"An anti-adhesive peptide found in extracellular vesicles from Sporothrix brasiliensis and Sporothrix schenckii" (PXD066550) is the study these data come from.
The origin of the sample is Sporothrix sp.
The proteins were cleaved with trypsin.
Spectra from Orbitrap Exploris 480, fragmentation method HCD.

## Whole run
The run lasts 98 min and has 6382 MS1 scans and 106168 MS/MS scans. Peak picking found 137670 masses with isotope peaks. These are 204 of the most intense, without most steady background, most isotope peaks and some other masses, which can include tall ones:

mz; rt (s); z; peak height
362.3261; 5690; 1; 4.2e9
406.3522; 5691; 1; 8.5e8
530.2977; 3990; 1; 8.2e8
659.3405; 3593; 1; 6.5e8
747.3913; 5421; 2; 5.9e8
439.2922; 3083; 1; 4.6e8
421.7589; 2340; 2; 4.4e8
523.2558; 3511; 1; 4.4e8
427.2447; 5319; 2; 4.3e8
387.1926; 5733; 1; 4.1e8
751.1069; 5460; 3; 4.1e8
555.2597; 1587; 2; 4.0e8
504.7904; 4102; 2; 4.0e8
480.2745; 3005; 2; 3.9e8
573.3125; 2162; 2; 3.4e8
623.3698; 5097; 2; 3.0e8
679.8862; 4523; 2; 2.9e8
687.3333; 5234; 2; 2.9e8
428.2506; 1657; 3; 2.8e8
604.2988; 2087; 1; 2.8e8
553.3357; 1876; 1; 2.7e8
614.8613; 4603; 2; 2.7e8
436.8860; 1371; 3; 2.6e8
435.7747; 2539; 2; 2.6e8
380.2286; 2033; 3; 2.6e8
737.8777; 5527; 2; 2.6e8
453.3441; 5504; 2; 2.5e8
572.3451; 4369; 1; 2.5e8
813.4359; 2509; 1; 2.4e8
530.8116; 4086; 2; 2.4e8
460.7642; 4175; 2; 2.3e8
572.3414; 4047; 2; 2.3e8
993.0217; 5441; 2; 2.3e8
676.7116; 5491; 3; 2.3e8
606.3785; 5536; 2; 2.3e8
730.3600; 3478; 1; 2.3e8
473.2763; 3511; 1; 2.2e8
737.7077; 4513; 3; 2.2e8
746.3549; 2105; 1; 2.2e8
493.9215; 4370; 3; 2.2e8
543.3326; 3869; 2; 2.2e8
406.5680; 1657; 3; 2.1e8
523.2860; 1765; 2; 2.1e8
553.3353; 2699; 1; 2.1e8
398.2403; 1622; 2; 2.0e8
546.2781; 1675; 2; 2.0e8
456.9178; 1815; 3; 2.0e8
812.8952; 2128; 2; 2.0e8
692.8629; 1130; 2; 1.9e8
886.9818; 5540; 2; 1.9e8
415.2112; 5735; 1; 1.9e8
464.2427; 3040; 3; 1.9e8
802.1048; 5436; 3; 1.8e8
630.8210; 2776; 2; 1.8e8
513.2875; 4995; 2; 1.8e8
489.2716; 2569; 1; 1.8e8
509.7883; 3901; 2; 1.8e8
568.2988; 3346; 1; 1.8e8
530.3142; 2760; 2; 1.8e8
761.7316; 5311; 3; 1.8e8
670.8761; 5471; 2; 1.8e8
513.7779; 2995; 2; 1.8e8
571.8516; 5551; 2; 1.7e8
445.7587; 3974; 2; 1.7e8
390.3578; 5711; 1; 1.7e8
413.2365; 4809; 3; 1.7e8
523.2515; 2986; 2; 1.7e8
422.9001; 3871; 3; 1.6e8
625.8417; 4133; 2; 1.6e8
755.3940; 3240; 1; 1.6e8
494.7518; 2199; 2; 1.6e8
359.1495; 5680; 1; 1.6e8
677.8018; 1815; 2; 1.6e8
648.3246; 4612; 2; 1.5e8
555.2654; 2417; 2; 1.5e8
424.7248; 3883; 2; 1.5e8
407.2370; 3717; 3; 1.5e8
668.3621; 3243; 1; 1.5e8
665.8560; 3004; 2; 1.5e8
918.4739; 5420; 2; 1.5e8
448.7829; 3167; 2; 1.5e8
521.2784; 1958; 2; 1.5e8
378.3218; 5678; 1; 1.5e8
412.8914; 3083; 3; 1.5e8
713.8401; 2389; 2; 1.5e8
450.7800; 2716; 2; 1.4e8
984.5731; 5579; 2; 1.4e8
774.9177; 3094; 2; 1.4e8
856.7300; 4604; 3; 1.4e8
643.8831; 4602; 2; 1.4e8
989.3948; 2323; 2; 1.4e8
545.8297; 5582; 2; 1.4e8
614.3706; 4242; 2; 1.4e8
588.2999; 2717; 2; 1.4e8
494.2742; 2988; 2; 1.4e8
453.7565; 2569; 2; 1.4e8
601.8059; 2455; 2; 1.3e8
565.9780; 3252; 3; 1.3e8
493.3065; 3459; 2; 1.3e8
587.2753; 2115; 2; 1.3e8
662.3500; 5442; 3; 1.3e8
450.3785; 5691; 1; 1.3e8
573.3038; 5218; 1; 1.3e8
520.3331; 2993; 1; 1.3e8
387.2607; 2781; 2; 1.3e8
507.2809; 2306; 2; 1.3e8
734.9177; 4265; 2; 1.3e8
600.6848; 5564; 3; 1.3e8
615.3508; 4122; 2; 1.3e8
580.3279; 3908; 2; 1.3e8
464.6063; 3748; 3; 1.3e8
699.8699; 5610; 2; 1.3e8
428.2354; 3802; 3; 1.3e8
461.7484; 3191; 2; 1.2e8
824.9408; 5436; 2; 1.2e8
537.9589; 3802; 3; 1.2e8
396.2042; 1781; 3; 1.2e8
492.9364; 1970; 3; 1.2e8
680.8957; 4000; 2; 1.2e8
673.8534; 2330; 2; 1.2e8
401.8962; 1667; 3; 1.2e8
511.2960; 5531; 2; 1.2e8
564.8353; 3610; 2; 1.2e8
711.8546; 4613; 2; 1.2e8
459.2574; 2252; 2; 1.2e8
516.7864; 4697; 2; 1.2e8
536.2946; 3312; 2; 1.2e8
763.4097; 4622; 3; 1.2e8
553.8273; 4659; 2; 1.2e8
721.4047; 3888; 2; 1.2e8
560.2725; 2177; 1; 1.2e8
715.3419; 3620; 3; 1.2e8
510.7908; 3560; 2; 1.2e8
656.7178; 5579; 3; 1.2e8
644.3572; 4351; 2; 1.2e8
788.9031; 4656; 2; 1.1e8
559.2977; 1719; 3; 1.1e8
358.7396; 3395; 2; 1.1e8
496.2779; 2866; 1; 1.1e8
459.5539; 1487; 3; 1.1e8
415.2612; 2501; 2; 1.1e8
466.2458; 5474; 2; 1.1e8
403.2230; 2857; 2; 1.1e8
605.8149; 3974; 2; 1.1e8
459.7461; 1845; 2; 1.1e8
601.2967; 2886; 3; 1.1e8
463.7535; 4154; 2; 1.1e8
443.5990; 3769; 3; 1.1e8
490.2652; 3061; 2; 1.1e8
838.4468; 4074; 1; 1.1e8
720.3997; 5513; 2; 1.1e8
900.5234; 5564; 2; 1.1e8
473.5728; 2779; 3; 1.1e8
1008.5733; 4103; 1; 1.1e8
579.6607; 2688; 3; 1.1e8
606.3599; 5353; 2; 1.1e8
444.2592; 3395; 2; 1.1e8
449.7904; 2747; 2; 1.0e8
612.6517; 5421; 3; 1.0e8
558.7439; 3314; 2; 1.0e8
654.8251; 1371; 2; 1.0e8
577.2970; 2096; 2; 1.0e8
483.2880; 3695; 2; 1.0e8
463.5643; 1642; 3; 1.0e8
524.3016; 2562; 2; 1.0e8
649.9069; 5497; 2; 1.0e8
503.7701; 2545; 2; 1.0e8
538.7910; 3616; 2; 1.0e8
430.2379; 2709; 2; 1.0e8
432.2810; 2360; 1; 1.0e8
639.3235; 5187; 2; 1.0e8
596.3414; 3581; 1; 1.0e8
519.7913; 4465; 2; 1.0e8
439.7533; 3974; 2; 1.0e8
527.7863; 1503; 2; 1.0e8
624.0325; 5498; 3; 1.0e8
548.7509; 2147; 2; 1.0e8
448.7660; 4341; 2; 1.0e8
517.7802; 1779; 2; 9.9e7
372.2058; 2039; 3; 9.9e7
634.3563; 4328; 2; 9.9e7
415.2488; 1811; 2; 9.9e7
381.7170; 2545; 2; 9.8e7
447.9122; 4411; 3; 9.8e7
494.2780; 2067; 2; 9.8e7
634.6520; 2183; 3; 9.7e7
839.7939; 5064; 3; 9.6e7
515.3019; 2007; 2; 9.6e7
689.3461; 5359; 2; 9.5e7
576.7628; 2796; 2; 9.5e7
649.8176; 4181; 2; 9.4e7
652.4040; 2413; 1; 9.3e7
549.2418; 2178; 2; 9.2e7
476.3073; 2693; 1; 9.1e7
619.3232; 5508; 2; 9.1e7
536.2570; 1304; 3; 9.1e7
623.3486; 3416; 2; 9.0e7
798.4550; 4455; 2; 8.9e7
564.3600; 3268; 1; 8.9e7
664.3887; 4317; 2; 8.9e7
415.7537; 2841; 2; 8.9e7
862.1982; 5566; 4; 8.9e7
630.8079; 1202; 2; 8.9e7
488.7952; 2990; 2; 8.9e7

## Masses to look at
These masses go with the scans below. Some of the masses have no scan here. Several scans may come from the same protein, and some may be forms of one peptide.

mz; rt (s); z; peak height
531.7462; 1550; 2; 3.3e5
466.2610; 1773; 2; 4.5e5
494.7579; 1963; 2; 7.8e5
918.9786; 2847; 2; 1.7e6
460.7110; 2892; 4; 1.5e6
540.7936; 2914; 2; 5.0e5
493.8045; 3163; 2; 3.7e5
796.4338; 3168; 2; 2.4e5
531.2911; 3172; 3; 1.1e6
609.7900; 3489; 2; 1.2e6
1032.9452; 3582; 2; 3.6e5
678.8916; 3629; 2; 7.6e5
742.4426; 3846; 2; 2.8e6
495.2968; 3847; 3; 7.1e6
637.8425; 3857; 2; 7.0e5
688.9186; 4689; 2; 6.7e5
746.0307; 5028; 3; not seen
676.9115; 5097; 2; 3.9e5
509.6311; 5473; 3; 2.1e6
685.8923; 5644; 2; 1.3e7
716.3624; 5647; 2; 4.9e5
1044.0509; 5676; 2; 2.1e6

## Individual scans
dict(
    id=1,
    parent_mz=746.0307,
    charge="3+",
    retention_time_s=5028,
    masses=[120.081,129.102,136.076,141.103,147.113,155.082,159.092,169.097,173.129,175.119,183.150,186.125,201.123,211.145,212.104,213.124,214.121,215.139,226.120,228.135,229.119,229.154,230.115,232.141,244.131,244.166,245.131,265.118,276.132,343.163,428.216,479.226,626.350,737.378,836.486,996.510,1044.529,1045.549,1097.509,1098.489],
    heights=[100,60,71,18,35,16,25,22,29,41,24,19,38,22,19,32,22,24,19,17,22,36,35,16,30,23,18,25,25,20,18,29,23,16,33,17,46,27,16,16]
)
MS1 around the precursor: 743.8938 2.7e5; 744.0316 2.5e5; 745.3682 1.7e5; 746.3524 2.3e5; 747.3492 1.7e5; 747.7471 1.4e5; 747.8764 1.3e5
Proposed peptides: unknown

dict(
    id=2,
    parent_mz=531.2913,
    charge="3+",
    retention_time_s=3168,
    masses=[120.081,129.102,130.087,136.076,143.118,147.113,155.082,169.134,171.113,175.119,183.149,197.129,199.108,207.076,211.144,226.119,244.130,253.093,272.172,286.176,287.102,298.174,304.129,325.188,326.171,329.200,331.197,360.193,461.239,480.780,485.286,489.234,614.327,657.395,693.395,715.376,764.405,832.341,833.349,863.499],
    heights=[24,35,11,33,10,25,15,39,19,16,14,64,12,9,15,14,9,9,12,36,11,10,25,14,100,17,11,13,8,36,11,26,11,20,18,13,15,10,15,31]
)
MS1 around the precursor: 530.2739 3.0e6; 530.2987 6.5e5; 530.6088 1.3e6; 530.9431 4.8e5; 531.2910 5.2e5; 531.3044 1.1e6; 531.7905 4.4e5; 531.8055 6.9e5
Proposed peptides:
* GLAHITGGGLTENVPR | probable
From: Bifunctional purine biosynthetic protein ADE1 (ade1, A0ABP0D1N8, Sporothrix eucalyptigena)
Fragment assignments:
b2	171.113
y1	175.119
b9	764.405
y6	715.376
y2	272.172
y4	485.286
y5	614.327
a2	143.118

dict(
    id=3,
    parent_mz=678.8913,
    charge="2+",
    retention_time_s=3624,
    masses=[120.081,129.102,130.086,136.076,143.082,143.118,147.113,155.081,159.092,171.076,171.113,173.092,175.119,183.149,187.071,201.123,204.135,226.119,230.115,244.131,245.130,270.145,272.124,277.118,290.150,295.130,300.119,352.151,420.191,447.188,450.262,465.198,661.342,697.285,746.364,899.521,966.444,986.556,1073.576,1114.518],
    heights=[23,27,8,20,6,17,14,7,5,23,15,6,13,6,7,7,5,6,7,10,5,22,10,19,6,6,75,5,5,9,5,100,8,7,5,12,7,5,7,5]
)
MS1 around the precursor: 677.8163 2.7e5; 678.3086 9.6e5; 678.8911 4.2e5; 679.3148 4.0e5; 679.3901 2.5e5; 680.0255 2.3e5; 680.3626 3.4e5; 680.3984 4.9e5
Proposed peptides:
* AVISSPEAATIIGK | probable
From: PAB1 binding protein (PBP2, A0ABP0BKU5, Sporothrix eucalyptigena)
Fragment assignments:
y1-H2O	129.102
a2	143.118
b2	171.113
y1	147.113
y9	899.521
y1-NH3	130.086
y11	1073.576
y9++	450.262
y2	204.135
y10	986.556

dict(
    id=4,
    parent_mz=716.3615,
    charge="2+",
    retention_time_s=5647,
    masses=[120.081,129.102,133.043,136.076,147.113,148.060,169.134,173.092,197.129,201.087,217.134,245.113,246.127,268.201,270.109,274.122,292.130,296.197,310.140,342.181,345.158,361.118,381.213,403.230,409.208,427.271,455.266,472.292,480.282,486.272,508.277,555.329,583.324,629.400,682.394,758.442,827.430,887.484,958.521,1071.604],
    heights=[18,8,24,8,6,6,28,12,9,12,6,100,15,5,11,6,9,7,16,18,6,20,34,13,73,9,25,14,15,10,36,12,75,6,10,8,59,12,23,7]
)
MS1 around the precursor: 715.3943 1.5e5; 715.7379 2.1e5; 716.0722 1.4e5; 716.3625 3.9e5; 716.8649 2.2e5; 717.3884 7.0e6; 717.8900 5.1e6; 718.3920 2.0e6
Proposed peptides:
* AEC[Carbamidomethyl]LAEELINAAK | confident
From: Ribosomal protein S5 (RPS5, A0ABP0CN10, Sporothrix eucalyptigena)
Fragment assignments:
imm C(cam)	133.043
y9	958.521
b3	361.118
y4	403.230
b2	201.087
a2	173.092
y8	887.484
y1-H2O	129.102
y7	758.442
y10	1071.604
y1	147.113
y6	629.400

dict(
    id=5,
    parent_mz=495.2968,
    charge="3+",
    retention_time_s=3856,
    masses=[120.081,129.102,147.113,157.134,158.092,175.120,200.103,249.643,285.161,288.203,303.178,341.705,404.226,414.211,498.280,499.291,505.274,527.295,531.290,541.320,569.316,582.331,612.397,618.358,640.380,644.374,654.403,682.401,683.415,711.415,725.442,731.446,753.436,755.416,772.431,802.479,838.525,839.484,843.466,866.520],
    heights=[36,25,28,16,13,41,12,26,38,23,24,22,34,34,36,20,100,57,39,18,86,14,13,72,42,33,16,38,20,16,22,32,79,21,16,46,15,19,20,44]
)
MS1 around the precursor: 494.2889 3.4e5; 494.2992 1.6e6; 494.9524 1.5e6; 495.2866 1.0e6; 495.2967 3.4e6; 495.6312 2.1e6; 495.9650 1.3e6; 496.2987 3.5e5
Proposed peptides:
* RVNQAIALLTTGAR | confident
From: Ribosomal protein S5 (RPS5, A0ABP0CN10, Sporothrix eucalyptigena)
Fragment assignments:
y5	505.274
b5	569.316
b7	753.436
y6	618.358
y8	802.479
b8	866.520
y1	175.120
b5++	285.161
b6	682.401
b4	498.280
b2-NH3++	120.081
y4	404.226
y7	731.446
b4++	249.643
y3	303.178
a7	725.442
b6++	341.705
a5	541.320
a6	654.403
a8	838.525
y1-NH3	158.092
int QA	200.103
Likely co-fragmented peptide: RQELIAQLNEIR/3 at m/z 494.95, with y2 288.203, b3 414.211, b4 527.295, y4 531.290, b5 640.380, y5 644.374, b6 711.415, y6 772.431, y7 843.466

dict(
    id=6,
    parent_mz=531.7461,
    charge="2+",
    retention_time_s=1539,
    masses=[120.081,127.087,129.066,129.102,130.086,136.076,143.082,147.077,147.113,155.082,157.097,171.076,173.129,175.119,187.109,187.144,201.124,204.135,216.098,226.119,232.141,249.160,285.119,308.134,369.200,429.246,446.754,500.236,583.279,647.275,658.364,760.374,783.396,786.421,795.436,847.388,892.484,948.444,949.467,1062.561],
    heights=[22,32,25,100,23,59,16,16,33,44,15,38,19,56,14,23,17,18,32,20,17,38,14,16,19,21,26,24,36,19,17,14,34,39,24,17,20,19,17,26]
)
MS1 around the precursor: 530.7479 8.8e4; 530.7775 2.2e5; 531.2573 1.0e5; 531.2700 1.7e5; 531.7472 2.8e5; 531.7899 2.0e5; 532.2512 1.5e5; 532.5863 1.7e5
Proposed peptides:
* TNSLM[Oxidation]MHGR | probable
From: Ribosomal protein S5 (RPS5, A0ABP0CN10, Sporothrix eucalyptigena)
Fragment assignments:
y1	175.119
y5-CH4SO	583.279
y7-CH4SO	783.396
b2	216.098
y4	500.236
y5	647.275
y3	369.200
y7	847.388
y2	232.141
b3-H2O	285.119

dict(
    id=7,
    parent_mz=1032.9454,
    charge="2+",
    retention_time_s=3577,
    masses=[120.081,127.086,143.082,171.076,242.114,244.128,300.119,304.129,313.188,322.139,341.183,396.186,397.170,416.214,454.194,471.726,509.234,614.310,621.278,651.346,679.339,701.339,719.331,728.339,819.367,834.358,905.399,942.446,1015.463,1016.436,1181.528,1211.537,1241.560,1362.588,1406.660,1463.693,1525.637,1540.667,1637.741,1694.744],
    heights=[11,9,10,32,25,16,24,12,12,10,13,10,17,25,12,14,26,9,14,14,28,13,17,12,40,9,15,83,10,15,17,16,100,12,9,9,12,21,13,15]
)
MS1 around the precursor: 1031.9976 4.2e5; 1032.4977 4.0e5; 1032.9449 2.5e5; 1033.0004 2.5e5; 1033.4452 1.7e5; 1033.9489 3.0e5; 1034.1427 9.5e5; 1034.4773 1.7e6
Proposed peptides:
* GYTFAYDDVQADGGADQSGK | probable
From: GH64 domain-containing protein (SEUCBS140593_001163, A0ABP0AW06, Sporothrix eucalyptigena)
Fragment assignments:
y8	719.331
y11-NH3	1016.436
y10	905.399
y14	1362.588
b3-H2O	304.129
y15	1525.637
imm F	120.081
b3	322.139
y9	834.358

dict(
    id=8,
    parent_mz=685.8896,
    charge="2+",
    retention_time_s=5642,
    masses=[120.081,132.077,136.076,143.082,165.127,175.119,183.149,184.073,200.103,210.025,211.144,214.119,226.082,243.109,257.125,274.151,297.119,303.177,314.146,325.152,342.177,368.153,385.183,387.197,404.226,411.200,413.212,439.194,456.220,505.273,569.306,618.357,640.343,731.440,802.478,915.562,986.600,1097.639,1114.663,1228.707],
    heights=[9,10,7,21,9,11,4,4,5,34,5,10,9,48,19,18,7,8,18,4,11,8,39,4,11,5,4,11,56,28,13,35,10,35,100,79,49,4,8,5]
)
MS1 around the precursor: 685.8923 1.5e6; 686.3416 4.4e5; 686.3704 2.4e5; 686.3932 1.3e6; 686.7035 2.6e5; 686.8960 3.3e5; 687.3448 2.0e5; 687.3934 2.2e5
Compared with scan 5, this peptide measures about 113.10 Da lighter. Recurring here: that scan's y1, y3, y4, y5, y6, y7 and y8. Shifted by that mass: scan 5's b4 to 385.183 (b3 here), b5 to 456.220 (b4 here), b6 to 569.306 (b5 here), b7 to 640.343 (b6 here).
Proposed peptides:
* [Carbamyl]-VNQAIALLTTGAR | probable
From: Ribosomal protein S5 (RPS5, A0ABP0CN10, Sporothrix eucalyptigena)
Fragment assignments:
y8	802.478
y9	915.562
b4	456.220
y10	986.600
int NQ	243.109
b3	385.183
y7	731.440
y6	618.357
y5	505.273
b1	143.082
b2	257.125
int NQA	314.146
b5	569.306
b4-NH3	439.194
y1	175.119
y4	404.226
b6	640.343
b3-NH3	368.153
y3	303.177
y11	1114.663
int QA	200.103
y12	1228.707
y4-NH3	387.197
y11-NH3	1097.639

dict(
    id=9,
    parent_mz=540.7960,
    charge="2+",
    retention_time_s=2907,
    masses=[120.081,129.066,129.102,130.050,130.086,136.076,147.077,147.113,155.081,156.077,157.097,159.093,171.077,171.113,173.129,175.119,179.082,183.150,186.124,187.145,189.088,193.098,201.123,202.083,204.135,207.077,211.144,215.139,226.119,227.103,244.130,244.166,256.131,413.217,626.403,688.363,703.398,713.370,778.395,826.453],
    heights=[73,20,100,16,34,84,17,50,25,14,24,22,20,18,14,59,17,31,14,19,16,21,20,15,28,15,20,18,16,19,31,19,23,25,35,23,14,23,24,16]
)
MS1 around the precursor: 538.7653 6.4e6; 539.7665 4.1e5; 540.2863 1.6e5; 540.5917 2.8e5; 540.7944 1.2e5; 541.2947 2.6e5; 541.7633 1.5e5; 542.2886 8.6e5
Proposed peptides:
* [Carbamyl]-IVHAANLDGK | probable
From: GH64 domain-containing protein (SEUCBS140593_001163, A0ABP0AW06, Sporothrix eucalyptigena)
Fragment assignments:
a1	129.102
y1	147.113
y1-NH3	130.086
y2	204.135
y8++	413.217
b1	157.097
y7	688.363
y2-H2O	186.124

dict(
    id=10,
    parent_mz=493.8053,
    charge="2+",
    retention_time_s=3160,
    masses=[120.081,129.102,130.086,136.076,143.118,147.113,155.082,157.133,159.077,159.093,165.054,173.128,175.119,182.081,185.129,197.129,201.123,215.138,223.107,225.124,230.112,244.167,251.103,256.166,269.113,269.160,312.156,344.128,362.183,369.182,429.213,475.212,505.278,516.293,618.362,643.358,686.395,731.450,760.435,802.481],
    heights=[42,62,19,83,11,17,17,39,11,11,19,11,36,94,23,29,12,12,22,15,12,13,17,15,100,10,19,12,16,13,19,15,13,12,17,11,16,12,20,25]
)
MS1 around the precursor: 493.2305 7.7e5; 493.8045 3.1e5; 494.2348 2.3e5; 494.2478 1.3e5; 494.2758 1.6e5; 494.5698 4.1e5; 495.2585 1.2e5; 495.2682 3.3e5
Compared with scan 5, the neutral mass is about 497.27 Da lighter. Recurring here: that scan's y1, y5, y6, y7 and y8. Moved by the same mass: scan 5's b6 to 185.129 (b2 here), b7 to 256.166 (b3 here).
Proposed peptides:
* AIALLTTGAR | confident
From: Ribosomal protein S5 (RPS5, A0ABP0CN10, Sporothrix eucalyptigena)
Fragment assignments:
a2	157.133
y1	175.119
y8	802.481
b2	185.129
y6	618.362
b3	256.166
y5	505.278
y7	731.450

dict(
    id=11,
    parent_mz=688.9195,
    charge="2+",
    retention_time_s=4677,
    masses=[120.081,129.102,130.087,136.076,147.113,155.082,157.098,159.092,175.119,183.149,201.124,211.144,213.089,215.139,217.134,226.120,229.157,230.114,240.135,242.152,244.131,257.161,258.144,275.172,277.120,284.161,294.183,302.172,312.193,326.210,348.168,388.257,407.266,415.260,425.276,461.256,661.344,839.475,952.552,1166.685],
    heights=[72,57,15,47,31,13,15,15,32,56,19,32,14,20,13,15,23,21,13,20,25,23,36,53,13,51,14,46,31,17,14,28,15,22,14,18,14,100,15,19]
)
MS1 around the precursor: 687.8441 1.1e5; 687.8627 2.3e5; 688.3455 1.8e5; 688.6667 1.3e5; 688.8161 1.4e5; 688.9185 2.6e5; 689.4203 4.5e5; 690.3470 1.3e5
Proposed peptides:
* PITILPPLQAASR | likely
From: Exosome complex component rrp4 (rrp4, A0ABP0ARY0, Sporothrix eucalyptigena), if the peptide is right
Fragment assignments:
y8	839.475
a2	183.149
b2	211.144
y1	175.119
b3	312.193
int AAS	230.114
y11	1166.685
b4-H2O	407.266
y9	952.552
b3-H2O	294.183
b4	425.276

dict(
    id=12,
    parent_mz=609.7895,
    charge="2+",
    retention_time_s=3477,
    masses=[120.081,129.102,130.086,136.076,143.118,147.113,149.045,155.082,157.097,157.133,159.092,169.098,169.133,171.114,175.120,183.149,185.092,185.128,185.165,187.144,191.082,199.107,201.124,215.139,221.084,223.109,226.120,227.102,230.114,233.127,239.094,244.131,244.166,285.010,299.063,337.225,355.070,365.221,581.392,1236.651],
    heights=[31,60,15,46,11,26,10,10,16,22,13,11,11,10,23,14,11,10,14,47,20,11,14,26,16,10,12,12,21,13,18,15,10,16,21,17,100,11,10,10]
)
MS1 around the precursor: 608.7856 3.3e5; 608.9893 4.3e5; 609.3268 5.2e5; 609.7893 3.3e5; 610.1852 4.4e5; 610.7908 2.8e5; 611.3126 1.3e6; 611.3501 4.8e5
Proposed peptides: unassigned

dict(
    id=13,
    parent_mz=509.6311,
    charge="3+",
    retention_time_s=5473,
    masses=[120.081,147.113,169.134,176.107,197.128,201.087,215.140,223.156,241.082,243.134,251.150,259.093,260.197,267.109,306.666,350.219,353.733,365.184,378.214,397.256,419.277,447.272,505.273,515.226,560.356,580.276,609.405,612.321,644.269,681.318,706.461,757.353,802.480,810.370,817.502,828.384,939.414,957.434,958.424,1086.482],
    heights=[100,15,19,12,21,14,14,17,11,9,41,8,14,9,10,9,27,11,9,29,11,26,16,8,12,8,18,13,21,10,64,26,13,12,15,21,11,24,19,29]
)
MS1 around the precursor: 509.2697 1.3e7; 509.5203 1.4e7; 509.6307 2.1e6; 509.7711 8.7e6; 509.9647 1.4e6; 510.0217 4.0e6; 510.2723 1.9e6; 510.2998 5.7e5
Proposed peptides: unidentified

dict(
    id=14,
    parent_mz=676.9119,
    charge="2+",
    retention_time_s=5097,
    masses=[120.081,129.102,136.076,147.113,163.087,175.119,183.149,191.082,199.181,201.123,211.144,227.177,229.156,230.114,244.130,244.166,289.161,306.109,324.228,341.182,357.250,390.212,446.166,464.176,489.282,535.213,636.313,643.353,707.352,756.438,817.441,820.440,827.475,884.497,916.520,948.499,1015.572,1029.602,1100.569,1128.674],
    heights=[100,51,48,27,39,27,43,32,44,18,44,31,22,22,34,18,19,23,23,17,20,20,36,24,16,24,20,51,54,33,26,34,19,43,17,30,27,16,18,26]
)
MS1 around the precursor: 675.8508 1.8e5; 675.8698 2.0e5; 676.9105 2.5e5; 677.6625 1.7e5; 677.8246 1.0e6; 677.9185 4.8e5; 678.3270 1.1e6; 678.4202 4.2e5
Proposed peptides:
* LPILVGAIDGVGTK | likely
From: Bifunctional purine biosynthetic protein ADE1 (ade1, A0ABP0D1N8, Sporothrix eucalyptigena), if the peptide is right
Fragment assignments:
y1-H2O	129.102
b2	211.144
a2	183.149
y1	147.113
y9	817.441
b3	324.228
y11	1029.602

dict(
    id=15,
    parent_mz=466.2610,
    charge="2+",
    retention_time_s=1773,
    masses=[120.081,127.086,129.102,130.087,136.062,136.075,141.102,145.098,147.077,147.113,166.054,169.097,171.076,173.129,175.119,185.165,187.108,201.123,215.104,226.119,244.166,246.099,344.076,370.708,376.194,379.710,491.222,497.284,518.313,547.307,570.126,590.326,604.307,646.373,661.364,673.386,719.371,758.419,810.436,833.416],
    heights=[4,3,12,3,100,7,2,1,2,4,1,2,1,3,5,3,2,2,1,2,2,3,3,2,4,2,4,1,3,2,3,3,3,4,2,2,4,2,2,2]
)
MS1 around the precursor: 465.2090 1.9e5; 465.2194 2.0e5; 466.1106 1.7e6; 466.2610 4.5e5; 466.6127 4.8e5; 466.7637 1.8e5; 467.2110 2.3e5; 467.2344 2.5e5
Proposed peptides:
* EAAILEASK | possible
From: Bifunctional purine biosynthetic protein ADE1 (ade1, A0ABP0D1N8, Sporothrix eucalyptigena), if the peptide is right
Fragment assignments:
y1-H2O	129.102
y1	147.113
y1-NH3	130.087
y5	547.307

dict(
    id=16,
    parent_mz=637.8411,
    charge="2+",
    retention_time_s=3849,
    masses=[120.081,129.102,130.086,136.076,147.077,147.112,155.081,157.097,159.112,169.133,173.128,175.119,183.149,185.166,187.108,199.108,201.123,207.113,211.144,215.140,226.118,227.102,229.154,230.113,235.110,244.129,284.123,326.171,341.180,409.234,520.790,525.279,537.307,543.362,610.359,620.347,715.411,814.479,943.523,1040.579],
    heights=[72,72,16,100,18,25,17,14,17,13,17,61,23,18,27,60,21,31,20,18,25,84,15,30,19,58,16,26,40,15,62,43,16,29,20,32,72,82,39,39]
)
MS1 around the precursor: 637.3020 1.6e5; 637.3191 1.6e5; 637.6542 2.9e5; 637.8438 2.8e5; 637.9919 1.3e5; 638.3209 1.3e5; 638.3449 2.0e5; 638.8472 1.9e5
Proposed peptides:
* YAPEVGDLVVGR | confident
From: Exosome complex component rrp4 (rrp4, A0ABP0ARY0, Sporothrix eucalyptigena)
Fragment assignments:
imm Y	136.076
y8	814.479
y7	715.411
y10++	520.790
y1	175.119
y9	943.523
y10	1040.579
a2	207.113
y5	543.362
int PEV	326.171
b2	235.110

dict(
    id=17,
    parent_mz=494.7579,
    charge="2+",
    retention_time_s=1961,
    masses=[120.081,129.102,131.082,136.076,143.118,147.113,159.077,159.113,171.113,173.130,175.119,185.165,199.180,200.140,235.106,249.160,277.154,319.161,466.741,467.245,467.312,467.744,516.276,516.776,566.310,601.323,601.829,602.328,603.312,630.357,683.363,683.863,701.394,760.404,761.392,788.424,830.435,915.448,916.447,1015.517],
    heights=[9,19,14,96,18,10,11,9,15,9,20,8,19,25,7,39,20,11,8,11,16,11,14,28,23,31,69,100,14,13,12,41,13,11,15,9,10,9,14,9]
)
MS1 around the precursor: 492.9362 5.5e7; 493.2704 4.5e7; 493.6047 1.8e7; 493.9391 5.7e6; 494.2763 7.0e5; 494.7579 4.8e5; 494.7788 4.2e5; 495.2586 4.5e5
Proposed peptides:
* SAEAALEAAR | probable
From: Multifunctional tryptophan biosynthesis protein (TRP3_2, A0ABP0DDA1, Sporothrix epigloea)
Fragment assignments:
y1	175.119
a2	131.082
y6	630.357
y7	701.394
b2	159.077
y8	830.435

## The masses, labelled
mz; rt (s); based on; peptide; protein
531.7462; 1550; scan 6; TNSLM[Oxidation]MHGR; RPS5
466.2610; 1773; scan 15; EAAILEASK (only a guess); ade1, if the peptide is right
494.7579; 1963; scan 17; SAEAALEAAR; Multifunctional tryptophan biosynthesis protein (A0ABP0DDA1)
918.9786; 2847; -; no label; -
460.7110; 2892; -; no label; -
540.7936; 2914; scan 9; [Carbamyl]-IVHAANLDGK; GH64 domain-containing protein (A0ABP0AW06)
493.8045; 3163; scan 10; AIALLTTGAR; RPS5
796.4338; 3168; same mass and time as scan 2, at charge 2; GLAHITGGGLTENVPR; ade1
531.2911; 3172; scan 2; GLAHITGGGLTENVPR; ade1
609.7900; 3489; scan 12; no label; -
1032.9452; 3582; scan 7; GYTFAYDDVQADGGADQSGK; GH64 domain-containing protein (A0ABP0AW06)
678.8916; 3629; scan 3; AVISSPEAATIIGK; PBP2
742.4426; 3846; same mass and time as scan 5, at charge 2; RVNQAIALLTTGAR; RPS5
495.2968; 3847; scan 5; RVNQAIALLTTGAR; RPS5
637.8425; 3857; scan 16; YAPEVGDLVVGR; rrp4
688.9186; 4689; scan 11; PITILPPLQAASR (uncertain); rrp4, if the peptide is right
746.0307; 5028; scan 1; no label; -
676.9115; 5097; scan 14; LPILVGAIDGVGTK (uncertain); ade1, if the peptide is right
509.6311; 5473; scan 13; no label; -
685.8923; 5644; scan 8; [Carbamyl]-VNQAIALLTTGAR; RPS5
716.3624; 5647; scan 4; AEC[Carbamidomethyl]LAEELINAAK; RPS5
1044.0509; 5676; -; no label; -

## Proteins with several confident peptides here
- Scans 4, 5, 6, 8 and 10: 5 peptides of Ribosomal protein S5 (RPS5, A0ABP0CN10, Sporothrix eucalyptigena). These scans cover residues 81-89, 154-167 and 178-190 of its 212 residues.
- Scans 7 and 9: 2 peptides of GH64 domain-containing protein (SEUCBS140593_001163, A0ABP0AW06, Sporothrix eucalyptigena). These scans cover residues 348-377 of its 402 residues.